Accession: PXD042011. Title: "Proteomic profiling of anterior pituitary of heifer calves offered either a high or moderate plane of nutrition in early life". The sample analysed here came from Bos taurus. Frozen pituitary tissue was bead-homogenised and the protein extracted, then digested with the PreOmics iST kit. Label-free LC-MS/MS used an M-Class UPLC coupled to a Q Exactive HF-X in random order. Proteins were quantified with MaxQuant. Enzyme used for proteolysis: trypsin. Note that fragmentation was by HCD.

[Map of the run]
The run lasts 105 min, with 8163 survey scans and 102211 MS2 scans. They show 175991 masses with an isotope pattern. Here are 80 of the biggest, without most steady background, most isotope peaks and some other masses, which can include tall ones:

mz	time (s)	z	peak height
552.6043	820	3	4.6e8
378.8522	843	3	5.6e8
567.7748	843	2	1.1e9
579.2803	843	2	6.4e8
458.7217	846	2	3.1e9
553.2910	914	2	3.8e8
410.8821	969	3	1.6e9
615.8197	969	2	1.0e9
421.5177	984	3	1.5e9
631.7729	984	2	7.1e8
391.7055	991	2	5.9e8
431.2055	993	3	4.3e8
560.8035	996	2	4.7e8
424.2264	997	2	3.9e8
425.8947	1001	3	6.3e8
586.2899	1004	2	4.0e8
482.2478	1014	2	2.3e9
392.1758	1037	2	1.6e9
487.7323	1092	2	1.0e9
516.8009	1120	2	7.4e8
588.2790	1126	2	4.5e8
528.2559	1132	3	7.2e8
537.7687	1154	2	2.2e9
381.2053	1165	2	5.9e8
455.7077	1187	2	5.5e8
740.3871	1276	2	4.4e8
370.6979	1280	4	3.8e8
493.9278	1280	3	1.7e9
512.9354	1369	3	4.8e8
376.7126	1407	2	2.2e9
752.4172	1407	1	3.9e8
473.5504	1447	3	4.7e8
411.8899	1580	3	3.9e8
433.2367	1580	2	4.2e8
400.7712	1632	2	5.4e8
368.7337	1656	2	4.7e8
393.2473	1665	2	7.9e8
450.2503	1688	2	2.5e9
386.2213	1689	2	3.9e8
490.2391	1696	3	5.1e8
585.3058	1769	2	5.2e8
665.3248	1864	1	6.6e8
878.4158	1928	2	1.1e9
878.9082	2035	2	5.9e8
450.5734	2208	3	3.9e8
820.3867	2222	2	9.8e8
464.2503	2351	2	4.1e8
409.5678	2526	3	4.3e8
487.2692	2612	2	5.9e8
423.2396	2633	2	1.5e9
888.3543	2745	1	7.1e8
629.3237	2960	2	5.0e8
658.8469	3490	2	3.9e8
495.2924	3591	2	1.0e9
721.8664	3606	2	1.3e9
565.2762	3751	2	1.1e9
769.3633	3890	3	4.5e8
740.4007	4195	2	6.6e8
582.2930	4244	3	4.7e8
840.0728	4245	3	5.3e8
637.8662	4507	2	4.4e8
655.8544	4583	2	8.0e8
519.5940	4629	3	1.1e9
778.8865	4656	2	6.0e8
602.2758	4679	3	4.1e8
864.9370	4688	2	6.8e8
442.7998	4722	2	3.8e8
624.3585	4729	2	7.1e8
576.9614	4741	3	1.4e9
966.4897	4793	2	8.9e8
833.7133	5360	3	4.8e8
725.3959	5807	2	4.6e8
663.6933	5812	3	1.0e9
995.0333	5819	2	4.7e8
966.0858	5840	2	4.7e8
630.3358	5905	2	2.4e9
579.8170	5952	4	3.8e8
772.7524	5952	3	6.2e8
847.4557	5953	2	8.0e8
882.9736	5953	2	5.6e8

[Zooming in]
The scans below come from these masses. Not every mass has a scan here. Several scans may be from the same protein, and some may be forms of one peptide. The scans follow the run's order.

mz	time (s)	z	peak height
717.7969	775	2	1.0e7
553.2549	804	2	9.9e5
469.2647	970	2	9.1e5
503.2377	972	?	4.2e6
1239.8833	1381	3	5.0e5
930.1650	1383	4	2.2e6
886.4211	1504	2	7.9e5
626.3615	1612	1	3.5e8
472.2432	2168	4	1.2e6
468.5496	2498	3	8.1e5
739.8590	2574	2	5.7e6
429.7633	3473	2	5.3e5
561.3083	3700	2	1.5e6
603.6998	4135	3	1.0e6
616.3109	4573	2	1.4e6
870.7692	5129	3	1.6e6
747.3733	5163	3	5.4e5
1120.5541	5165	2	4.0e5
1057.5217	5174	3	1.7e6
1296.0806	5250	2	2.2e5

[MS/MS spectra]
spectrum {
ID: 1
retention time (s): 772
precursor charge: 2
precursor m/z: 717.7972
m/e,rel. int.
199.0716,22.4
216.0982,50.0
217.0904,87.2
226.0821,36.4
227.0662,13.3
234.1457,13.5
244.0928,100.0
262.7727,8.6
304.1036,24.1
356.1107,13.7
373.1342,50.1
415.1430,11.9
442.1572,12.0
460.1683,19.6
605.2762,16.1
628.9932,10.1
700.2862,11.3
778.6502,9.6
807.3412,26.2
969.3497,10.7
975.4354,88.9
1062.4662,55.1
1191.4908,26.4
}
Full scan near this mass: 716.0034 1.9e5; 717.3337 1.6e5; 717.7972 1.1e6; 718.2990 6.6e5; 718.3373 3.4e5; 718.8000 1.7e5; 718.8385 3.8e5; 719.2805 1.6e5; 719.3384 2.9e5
Ranking:
1. NEESPASDEAEEK | 90%
From: Non-histone chromosomal protein HMG-14 (HMGN1, P02316)
Peak labels: 605.28: y5, 807.34: y7, 975.44: y9, 1062.47: y10, 1191.49: y11, 244.09: b2, 373.13: b3, 460.17: b4, 226.08: b2-H2O, 227.07: b2-NH3, 356.11: b3-NH3, 442.16: b4-H2O, 216.10: a2

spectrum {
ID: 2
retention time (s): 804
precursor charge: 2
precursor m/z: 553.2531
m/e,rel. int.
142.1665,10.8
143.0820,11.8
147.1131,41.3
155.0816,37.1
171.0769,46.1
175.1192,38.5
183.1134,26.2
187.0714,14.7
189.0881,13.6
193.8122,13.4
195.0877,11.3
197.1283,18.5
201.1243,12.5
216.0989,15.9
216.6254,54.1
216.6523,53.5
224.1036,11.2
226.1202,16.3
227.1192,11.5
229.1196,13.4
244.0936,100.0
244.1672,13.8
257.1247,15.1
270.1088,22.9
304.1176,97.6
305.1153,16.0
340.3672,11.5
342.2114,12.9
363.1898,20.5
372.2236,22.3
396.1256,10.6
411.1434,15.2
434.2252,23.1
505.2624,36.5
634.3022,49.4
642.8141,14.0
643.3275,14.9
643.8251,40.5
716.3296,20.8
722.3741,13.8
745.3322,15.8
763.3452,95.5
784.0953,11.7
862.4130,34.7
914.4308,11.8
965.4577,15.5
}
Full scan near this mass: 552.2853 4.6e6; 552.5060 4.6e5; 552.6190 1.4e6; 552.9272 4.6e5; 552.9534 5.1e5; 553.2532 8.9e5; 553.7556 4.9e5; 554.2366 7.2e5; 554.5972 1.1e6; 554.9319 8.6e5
Ranking:
1. GGEVEEAASEK | 99%
From: 17S U2 SnRNP complex component HTATSF1 (HTATSF1, A0A3Q1ML81)
Peak labels: 147.11: y1, 363.19: y3, 434.23: y4, 505.26: y5, 634.30: y6, 763.35: y7, 862.41: y8, 244.09: b3, 745.33: y7-H2O, 216.10: a3

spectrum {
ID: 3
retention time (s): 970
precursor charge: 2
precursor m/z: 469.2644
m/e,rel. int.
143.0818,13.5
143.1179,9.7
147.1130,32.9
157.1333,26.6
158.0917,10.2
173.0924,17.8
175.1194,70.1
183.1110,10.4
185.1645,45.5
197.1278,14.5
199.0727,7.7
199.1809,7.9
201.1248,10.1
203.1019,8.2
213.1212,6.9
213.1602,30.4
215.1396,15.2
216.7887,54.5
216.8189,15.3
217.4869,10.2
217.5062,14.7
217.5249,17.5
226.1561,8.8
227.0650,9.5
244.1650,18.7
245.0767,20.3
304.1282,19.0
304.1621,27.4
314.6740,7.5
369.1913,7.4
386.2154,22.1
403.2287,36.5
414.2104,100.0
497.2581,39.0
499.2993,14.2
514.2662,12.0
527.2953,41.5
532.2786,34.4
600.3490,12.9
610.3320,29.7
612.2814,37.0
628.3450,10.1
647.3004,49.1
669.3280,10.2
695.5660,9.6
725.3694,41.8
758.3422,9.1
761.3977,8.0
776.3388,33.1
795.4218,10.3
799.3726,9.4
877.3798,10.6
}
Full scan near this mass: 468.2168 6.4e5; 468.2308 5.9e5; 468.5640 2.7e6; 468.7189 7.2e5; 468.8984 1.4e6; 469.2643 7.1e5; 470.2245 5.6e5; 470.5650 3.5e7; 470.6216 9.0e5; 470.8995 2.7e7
Ranking:
1. VLLDGAHGR | 95%
From: Gamma-glutamylaminecyclotransferase (GGACT, Q0VFX9)
Peak labels: 175.12: y1, 497.26: y5, 612.28: y6, 725.37: y7, 213.16: b2, 158.09: y1-NH3, 185.16: a2
Probable second peptide in the scan: RAGELTEDEVER (3+), giving 304.16: y2, 403.23: y3, 414.21: b4, 527.30: b5, 628.35: b6, 647.30: y5, 776.34: y6

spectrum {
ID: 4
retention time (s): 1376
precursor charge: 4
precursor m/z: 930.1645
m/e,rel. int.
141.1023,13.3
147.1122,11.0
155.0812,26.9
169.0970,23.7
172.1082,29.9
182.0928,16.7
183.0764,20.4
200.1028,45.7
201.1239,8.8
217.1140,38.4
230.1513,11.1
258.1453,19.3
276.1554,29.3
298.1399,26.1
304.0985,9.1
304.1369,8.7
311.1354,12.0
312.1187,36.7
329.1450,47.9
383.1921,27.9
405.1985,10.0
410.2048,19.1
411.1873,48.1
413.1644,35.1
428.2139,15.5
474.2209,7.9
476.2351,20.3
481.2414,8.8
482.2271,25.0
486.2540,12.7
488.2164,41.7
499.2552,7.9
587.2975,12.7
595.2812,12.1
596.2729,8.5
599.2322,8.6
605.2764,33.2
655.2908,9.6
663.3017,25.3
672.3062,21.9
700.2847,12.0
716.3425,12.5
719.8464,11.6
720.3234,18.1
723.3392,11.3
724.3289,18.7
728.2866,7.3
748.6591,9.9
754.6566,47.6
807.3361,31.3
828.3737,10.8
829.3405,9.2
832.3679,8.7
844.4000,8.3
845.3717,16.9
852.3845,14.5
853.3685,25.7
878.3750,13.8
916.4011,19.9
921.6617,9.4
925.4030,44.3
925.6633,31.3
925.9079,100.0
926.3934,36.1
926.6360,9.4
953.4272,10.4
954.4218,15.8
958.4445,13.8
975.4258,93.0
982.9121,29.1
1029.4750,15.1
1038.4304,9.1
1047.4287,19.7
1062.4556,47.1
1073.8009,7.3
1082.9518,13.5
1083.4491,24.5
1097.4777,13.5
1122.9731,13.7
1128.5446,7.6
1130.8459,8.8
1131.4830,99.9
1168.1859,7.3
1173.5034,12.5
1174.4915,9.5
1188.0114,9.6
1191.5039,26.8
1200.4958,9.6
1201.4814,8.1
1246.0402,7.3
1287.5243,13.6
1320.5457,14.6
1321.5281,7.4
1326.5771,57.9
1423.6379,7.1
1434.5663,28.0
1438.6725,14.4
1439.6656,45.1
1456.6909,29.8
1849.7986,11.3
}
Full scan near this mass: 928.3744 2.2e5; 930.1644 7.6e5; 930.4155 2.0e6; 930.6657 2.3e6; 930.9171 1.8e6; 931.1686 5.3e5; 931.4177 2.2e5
Compared with scan 1, the neutral mass is about 2283.05 Da heavier. The peaks in common include that scan's y5, y7, y9, y10 and y11.
Ranking:
1. QAEVANQETKEDLPAEN[+0.9840]GETKNEESPASDEAEEK | 98%
From: Non-histone chromosomal protein HMG-14 (HMGN1, P02316)
Peak labels: 147.11: y1, 276.16: y2, 405.20: y3, 476.24: y4, 605.28: y5, 807.34: y7, 878.38: y8, 975.43: y9, 488.22: y9 2+, 1062.46: y10, 1191.50: y11, 1320.55: y12, 832.37: y15 2+, 1849.80: y17, 925.40: y17 2+, 982.91: y18 2+, 1047.43: y19 2+, 1082.95: y20 2+, 1131.48: y21 2+, 754.66: y21 3+, 1188.01: y22 2+, 916.40: y25 3+, 1073.80: y29 3+, 1097.48: y30 3+, 1173.50: y32 3+, 200.10: b2, 329.15: b3, 428.21: b4, 499.26: b5, 672.31: b12 2+, 1456.69: b13, 258.15: y2-H2O, 1038.43: y19-H2O 2+, 1122.97: y21-NH3 2+, 182.09: b2-H2O, 183.08: b2-NH3, 311.14: b3-H2O, 312.12: b3-NH3, 410.20: b4-H2O, 411.19: b4-NH3, 481.24: b5-H2O, 482.23: b5-NH3, 595.28: b6-H2O, 596.27: b6-NH3, 723.34: b7-H2O, 724.33: b7-NH3, 852.38: b8-H2O, 853.37: b8-NH3, 953.43: b9-H2O, 954.42: b9-NH3, 1326.58: b12-NH3, 663.30: b12-H2O 2+, 1438.67: b13-H2O, 1439.67: b13-NH3, 719.85: b13-H2O 2+, 172.11: a2, 925.66: p-H2O 4+, 925.91: p-NH3 4+, 141.10: internal PA-CO, 169.10: internal PA, 230.15: internal TK, 298.14: internal PAE, 413.16: internal PAEN[+0.9840], 474.22: internal TKED, 486.25: internal KEDL, 599.23: internal PAEN[+0.9840]GE, 1083.45: y20 2+ isotope

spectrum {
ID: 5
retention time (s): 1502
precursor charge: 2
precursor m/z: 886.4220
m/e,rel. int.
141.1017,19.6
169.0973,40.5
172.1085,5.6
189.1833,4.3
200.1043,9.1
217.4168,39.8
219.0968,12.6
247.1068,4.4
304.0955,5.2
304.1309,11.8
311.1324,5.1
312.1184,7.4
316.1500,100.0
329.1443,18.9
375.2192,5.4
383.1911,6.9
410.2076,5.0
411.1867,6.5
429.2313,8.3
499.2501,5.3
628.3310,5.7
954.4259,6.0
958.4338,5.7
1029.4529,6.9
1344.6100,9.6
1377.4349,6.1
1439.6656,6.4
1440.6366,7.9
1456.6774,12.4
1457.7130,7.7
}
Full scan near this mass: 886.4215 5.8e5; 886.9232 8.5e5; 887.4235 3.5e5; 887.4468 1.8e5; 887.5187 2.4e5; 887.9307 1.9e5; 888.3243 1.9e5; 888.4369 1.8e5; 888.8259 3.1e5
Compared with scan 4, the neutral mass is about 1945.80 Da lighter. Shared peaks include that scan's b2, b3, b5 and b13.
Ranking:
1. QAEVANQETKEDLPAE | 90%
From: Non-histone chromosomal protein HMG-14 (HMGN1, P02316)
Peak labels: 219.10: y2, 316.15: y3, 429.23: y4, 1344.61: y12, 200.10: b2, 329.14: b3, 499.25: b5, 1456.68: b13, 311.13: b3-H2O, 312.12: b3-NH3, 410.21: b4-H2O, 411.19: b4-NH3, 954.43: b9-NH3, 1439.67: b13-NH3, 172.11: a2, 141.10: internal PA-CO, 169.10: internal PA

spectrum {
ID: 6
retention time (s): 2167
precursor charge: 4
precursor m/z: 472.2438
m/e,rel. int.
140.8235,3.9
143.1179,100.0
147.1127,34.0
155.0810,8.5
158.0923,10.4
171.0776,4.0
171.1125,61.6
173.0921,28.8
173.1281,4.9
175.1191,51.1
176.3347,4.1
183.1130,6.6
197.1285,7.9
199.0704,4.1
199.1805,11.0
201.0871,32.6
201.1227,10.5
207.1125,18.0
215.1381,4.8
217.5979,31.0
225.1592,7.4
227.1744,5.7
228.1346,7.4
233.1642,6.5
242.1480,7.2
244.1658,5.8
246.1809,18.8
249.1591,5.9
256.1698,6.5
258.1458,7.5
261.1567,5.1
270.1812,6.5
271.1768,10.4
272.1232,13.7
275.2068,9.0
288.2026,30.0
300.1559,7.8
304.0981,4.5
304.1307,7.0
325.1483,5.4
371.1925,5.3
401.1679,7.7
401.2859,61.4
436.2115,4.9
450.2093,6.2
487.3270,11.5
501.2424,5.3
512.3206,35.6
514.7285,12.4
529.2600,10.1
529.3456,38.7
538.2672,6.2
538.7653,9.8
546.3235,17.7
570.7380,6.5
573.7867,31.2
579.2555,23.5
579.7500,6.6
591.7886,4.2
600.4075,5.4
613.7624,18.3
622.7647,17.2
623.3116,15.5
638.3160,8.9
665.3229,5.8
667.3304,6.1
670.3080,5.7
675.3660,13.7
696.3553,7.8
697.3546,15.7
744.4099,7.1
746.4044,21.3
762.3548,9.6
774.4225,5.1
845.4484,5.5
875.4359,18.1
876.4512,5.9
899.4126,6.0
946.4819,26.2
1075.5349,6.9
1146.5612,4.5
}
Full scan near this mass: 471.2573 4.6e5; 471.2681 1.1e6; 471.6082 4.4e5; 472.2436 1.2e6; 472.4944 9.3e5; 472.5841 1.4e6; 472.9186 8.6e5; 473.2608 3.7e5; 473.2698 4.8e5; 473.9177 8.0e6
Ranking:
1. NFRTENHEESIQILR | 99%
From: Complement component C9 (C9, Q3MHN2)
Peak labels: 175.12: y1, 288.20: y2, 401.29: y3, 529.35: y4, 762.35: b6, 899.41: b7, 450.21: b7 2+, 514.73: b8 2+, 579.26: b9 2+, 622.76: b10 2+, 158.09: y1-NH3, 271.18: y2-NH3, 512.32: y4-NH3, 570.74: b9-NH3 2+, 613.76: b10-H2O 2+, 670.31: b11-H2O 2+, 501.24: internal RTEN

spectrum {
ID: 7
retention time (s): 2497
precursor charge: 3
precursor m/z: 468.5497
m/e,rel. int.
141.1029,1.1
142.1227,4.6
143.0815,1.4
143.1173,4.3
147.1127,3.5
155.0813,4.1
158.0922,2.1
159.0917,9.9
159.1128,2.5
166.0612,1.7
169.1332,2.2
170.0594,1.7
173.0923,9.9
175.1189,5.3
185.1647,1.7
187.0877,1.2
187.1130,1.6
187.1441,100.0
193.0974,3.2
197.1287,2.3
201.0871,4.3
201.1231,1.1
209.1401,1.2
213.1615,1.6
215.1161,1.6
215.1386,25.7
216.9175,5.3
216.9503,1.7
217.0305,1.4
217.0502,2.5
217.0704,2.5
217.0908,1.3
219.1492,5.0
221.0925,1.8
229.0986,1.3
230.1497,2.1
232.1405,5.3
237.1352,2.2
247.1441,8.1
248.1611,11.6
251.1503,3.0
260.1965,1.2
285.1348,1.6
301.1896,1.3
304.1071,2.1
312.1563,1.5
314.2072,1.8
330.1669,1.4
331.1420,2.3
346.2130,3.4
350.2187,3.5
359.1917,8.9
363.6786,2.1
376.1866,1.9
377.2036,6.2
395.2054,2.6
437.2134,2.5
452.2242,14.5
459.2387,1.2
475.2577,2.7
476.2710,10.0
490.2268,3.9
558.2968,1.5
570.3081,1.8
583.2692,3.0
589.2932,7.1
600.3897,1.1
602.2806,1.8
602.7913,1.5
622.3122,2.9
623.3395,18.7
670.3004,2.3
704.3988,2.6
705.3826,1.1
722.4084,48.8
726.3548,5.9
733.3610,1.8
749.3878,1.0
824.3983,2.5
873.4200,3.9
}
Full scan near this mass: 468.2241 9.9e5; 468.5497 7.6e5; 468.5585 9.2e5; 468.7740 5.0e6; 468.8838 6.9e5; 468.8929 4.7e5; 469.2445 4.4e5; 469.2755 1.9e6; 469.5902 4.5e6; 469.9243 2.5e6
Ranking:
1. AESGWFHVEEGR | 90%
From: 17S U2 SnRNP complex component HTATSF1 (HTATSF1, A0A3Q1ML81)
Peak labels: 175.12: y1, 232.14: y2, 490.23: y4, 589.29: y5, 726.35: y6, 363.68: y6 2+, 873.42: y7, 437.21: y7 2+, 602.28: y10 2+, 201.09: b2, 158.09: y1-NH3, 215.12: y2-NH3, 173.09: a2, 159.09: Imm-W
Probable second peptide in the scan: TIVFVETK (2+), giving 147.11: y1, 215.14: b2, 248.16: y2, 314.21: b3, 377.20: y3, 476.27: y4, 623.34: y5, 722.41: y6

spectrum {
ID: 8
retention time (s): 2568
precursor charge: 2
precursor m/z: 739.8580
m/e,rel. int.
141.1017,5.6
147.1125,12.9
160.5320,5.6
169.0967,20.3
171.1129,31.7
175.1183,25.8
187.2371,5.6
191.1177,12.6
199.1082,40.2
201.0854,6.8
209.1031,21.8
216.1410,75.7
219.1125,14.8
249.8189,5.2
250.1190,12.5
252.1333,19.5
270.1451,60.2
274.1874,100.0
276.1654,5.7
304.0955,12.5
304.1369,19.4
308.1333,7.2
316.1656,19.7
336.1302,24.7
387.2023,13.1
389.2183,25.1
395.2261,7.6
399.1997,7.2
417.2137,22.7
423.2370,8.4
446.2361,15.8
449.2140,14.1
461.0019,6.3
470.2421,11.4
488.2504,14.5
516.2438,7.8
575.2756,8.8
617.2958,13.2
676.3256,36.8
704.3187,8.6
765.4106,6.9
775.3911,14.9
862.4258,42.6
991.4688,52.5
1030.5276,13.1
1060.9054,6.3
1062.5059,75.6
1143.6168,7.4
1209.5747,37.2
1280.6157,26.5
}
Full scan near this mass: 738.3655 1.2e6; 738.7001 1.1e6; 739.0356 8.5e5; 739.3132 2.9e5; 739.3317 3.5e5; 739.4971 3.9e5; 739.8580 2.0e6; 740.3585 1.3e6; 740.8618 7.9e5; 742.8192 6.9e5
Ranking:
1. TPAFAESVTEGDVR | 99%
From: Dihydrolipoyllysine-residue succinyltransferase component of 2-oxoglutarate dehydrogenase complex, mitochondrial (DLST, P11179)
Peak labels: 175.12: y1, 274.19: y2, 389.22: y3, 446.24: y4, 575.28: y5, 676.33: y6, 775.39: y7, 862.43: y8, 991.47: y9, 1062.51: y10, 1209.57: y11, 1280.62: y12, 199.11: b2, 270.15: b3, 417.21: b4, 488.25: b5, 617.30: b6, 704.32: b7, 252.13: b3-H2O, 399.20: b4-H2O, 470.24: b5-H2O, 171.11: a2, 141.10: internal PA-CO, 169.10: internal PA, 191.12: internal AF-CO, 201.09: internal AE, 219.11: internal AF, 316.17: internal PAF, 387.20: internal PAFA, 516.24: internal PAFAE

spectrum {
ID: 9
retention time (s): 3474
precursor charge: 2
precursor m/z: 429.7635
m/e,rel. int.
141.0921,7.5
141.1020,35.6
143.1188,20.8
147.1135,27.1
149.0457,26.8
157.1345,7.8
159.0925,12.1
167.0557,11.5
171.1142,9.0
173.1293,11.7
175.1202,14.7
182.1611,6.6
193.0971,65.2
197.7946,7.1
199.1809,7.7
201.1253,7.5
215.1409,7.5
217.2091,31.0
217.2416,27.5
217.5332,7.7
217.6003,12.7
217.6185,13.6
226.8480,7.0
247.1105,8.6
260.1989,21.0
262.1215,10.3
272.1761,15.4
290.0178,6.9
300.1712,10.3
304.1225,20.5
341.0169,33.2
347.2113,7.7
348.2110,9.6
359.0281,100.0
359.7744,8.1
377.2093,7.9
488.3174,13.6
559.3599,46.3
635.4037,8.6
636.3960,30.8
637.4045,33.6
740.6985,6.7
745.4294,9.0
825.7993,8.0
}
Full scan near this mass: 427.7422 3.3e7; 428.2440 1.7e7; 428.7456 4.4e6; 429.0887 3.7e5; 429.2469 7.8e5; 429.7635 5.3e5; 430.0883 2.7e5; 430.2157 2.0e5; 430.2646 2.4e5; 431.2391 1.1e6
Ranking:
1. LWALVTR | 90%
From: leucine--tRNA ligase (LARS2, E1B768)
Peak labels: 175.12: y1, 488.32: y4, 559.36: y5, 745.43: y6, 300.17: b2, 272.18: a2, 159.09: Imm-W

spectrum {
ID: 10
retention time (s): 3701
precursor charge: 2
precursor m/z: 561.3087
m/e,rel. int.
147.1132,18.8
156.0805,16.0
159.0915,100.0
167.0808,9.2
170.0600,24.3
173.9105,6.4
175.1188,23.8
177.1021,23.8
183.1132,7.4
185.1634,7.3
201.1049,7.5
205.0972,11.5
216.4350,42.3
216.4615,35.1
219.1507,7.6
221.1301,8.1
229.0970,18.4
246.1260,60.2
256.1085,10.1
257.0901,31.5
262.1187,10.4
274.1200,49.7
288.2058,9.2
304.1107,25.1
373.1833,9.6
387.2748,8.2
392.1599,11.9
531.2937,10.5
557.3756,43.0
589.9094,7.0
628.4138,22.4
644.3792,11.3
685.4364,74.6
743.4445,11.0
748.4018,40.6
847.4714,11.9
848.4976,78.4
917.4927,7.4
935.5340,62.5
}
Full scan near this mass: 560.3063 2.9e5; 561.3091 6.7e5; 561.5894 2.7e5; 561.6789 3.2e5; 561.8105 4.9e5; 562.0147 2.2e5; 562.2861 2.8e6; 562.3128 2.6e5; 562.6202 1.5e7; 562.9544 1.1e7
Ranking:
1. WSYGAGIVLR | 99%
From: Sorting and assembly machinery component 50 homolog (SAMM50, Q2HJ55)
Peak labels: 175.12: y1, 288.21: y2, 387.27: y3, 557.38: y5, 628.41: y6, 685.44: y7, 848.50: y8, 935.53: y9, 274.12: b2, 256.11: b2-H2O, 246.13: a2, 159.09: Imm-W

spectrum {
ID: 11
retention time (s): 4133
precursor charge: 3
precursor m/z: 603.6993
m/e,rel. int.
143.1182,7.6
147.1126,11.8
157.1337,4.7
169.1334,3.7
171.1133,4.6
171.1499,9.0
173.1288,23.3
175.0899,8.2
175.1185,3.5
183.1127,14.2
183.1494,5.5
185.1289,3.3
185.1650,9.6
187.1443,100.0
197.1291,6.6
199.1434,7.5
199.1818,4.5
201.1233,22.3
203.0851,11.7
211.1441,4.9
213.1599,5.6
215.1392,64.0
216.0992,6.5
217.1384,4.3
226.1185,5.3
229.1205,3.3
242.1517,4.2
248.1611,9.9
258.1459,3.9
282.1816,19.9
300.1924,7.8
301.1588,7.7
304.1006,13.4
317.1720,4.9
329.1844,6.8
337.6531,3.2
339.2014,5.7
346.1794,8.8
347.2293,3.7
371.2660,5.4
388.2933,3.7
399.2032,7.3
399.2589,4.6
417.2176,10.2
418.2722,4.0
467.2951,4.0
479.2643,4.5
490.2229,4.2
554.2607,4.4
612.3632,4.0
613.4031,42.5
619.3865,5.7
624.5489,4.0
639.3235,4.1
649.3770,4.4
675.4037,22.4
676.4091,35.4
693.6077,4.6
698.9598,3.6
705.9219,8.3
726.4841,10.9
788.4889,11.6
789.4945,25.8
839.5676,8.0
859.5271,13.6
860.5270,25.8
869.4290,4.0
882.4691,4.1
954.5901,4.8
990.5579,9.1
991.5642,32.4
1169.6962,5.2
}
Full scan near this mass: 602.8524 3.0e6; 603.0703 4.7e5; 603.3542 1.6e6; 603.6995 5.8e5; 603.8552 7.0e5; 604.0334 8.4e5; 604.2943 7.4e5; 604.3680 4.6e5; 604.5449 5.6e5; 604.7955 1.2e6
Ranking:
1. VTVVLGASQDIIPQLKK | 99%
From: Catechol O-methyltransferase (COMT, A7MBI7)
Peak labels: 147.11: y1, 388.29: y3, 613.40: y5, 726.48: y6, 839.57: y7, 954.59: y8, 1169.70: y10, 649.38: y12 2+, 705.92: y13 2+, 201.12: b2, 300.19: b3, 399.26: b4, 371.27: y3-NH3, 612.36: y11-NH3 2+, 183.11: b2-H2O, 282.18: b3-H2O, 173.13: a2, 216.10: internal GAS, 242.15: internal LGA, 329.18: internal LGAS, 339.20: internal IPQ, 467.30: internal PQLK
Probable second peptide in the scan: TLMALGSLAVTK (2+), giving 215.14: b2, 248.16: y2, 346.18: b3, 347.23: y3, 417.22: b4, 675.40: y7, 788.49: y8, 859.53: y9, 990.56: y10

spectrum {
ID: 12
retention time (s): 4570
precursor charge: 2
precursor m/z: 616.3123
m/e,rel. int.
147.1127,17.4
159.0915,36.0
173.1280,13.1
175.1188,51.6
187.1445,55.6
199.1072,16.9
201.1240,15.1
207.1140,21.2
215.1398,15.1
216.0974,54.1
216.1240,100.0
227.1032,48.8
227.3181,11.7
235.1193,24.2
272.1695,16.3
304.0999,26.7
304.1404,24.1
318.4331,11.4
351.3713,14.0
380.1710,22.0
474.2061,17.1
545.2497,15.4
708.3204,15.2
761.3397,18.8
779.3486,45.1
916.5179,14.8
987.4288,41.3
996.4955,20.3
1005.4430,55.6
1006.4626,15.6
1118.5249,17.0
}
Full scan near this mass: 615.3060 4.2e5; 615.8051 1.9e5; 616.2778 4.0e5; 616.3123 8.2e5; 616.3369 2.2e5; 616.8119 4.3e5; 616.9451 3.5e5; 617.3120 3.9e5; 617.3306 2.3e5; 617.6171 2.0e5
Ranking: not identified

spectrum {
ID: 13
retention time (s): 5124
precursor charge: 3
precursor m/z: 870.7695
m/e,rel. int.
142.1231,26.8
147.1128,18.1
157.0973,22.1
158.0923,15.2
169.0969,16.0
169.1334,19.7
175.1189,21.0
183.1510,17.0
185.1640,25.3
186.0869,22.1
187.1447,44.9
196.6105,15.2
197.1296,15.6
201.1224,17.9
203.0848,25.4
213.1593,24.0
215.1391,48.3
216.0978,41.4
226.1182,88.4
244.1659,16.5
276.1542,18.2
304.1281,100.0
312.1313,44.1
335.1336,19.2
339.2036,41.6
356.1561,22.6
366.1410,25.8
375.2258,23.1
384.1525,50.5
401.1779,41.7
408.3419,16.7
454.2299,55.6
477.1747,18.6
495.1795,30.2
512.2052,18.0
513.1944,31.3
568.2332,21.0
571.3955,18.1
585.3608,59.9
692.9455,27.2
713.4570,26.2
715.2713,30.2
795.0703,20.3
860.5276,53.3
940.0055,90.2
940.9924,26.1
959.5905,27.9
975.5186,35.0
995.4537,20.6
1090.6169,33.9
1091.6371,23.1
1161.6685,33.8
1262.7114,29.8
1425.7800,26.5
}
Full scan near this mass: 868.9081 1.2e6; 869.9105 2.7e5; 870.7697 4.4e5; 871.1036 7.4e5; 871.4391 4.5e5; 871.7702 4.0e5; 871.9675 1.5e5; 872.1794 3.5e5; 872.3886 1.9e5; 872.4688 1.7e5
Ranking:
1. GGTNAEMAPQIDYTAMVFKPIVEK | 99%
From: RNA 3'-terminal phosphate cyclase (RTCA, Q2HJ88)
Peak labels: 147.11: y1, 276.15: y2, 375.23: y3, 585.36: y5, 713.46: y6, 860.53: y7, 959.59: y8, 1161.67: y10, 1262.71: y11, 1425.78: y12, 940.01: y16 2+, 975.52: y17 2+, 216.10: b3, 401.18: b5, 312.13: b4-H2O, 384.15: b5-NH3, 512.21: b6-H2O, 513.19: b6-NH3, 715.27: b8-NH3, 158.09: internal NA-CO, 169.10: internal AP, 185.16: internal IV-CO, 186.09: internal NA, 203.08: internal MA, 213.16: internal IV, 226.12: internal PQ, 339.20: internal PQI, 454.23: internal PQID

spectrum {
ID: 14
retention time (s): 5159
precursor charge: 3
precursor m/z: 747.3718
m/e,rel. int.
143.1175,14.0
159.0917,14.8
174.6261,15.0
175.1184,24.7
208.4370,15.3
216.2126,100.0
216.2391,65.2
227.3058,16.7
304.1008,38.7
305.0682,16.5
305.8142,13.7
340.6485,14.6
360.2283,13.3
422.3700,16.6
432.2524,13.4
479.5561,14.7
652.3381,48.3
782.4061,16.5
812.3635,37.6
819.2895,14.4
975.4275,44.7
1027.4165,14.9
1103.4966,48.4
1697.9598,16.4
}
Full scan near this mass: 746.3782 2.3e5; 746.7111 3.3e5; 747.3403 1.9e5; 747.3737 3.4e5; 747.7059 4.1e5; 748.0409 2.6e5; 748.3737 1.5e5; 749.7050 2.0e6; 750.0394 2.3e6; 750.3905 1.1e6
Ranking:
1. EQQPSVLLELGAYC[+57.0215]GYSAVR | 90%
From: Catechol O-methyltransferase (COMT, A7MBI7)
Peak labels: 175.12: y1, 432.25: y4, 652.34: y6, 812.36: y7, 975.43: y8, 1103.50: y10, 782.41: b7

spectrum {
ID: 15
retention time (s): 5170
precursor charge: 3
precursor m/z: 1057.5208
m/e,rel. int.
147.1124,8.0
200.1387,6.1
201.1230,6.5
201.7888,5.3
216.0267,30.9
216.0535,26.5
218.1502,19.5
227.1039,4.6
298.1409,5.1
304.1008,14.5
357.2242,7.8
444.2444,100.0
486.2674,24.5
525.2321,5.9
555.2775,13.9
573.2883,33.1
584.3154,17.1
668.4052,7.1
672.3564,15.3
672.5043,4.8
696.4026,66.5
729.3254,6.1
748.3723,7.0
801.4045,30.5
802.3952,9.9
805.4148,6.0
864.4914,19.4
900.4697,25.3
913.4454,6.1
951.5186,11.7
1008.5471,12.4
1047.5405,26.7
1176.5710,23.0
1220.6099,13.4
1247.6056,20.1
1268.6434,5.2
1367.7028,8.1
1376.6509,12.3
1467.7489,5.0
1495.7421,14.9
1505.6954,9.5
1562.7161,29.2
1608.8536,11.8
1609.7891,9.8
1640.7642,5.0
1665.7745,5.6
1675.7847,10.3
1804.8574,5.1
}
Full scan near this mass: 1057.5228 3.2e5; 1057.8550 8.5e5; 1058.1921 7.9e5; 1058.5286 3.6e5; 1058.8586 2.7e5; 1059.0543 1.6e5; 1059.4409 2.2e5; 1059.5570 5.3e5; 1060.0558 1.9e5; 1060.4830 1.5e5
Ranking:
1. RSLEPLPASGPDFGALGEEAEFVEVEPEAK | 99%
From: Sorting and assembly machinery component 50 homolog (SAMM50, Q2HJ55)
Peak labels: 147.11: y1, 218.15: y2, 444.24: y4, 573.29: y5, 672.36: y6, 801.40: y7, 900.47: y8, 1047.54: y9, 1176.57: y10, 1247.61: y11, 1376.65: y12, 1505.70: y13, 1562.72: y14, 1675.78: y15, 357.22: b3, 486.27: b4, 696.40: b6, 864.49: b8, 951.52: b9, 1008.55: b10, 1220.61: b12, 1367.70: b13, 1495.74: b15, 748.37: b15 2+, 1608.85: b16, 200.14: y2-H2O, 201.12: y2-NH3, 555.28: y5-H2O, 668.41: a6, 1467.75: a15, 227.10: internal EP, 298.14: internal PEA, 525.23: internal PASGPD

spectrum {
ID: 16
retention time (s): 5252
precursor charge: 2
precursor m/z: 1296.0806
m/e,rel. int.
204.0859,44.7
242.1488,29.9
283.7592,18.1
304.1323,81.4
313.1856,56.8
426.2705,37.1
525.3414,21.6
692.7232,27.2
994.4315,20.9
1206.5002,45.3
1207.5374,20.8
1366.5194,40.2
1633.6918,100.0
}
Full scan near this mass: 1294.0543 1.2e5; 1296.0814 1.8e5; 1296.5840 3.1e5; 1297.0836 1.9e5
Ranking:
1. ALGALVDSC[+57.0215]APGLC[+57.0215]PDWDSWDASK | 90%
From: Filamin A (FLNA, F1N169)
Peak labels: 994.43: y8, 1206.50: y10, 1366.52: y11, 1633.69: y14, 242.15: b3, 313.19: b4, 426.27: b5, 525.34: b6

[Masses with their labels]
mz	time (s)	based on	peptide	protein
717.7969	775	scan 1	NEESPASDEAEEK	HMGN1
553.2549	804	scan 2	GGEVEEAASEK	HTATSF1
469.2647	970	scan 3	VLLDGAHGR	GGACT
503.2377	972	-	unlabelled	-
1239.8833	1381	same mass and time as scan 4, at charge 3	QAEVANQETKEDLPAEN[+0.9840]GETKNEESPASDEAEEK	HMGN1
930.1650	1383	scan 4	QAEVANQETKEDLPAEN[+0.9840]GETKNEESPASDEAEEK	HMGN1
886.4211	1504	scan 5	QAEVANQETKEDLPAE	HMGN1
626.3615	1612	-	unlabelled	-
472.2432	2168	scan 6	NFRTENHEESIQILR	C9
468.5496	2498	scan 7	AESGWFHVEEGR	HTATSF1
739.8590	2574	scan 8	TPAFAESVTEGDVR	DLST
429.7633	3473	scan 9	LWALVTR	LARS2
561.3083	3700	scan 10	WSYGAGIVLR	SAMM50
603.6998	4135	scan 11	VTVVLGASQDIIPQLKK	COMT
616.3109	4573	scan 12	unlabelled	-
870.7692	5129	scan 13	GGTNAEMAPQIDYTAMVFKPIVEK	RTCA
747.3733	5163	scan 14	EQQPSVLLELGAYC[+57.0215]GYSAVR	COMT
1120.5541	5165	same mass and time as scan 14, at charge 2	EQQPSVLLELGAYC[+57.0215]GYSAVR	COMT
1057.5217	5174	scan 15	RSLEPLPASGPDFGALGEEAEFVEVEPEAK	SAMM50
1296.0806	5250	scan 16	ALGALVDSC[+57.0215]APGLC[+57.0215]PDWDSWDASK	FLNA

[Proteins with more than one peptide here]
- Scans 1, 4 and 5: 3 peptides of Non-histone chromosomal protein HMG-14 (HMGN1, P02316). These scans cover residues 63-96 of its 101 residues.
- Scans 2 and 7: 2 peptides of 17S U2 SnRNP complex component HTATSF1 (HTATSF1, A0A3Q1ML81). These scans cover residues 120-131 and 437-447 of its 773 residues.
- Scans 10 and 15: 2 peptides of Sorting and assembly machinery component 50 homolog (SAMM50, Q2HJ55). These scans cover residues 7-36 and 424-433 of its 469 residues.
- Scans 11 and 14: 2 peptides of Catechol O-methyltransferase (COMT, A7MBI7). These scans cover residues 107-126 and 163-179 of its 272 residues.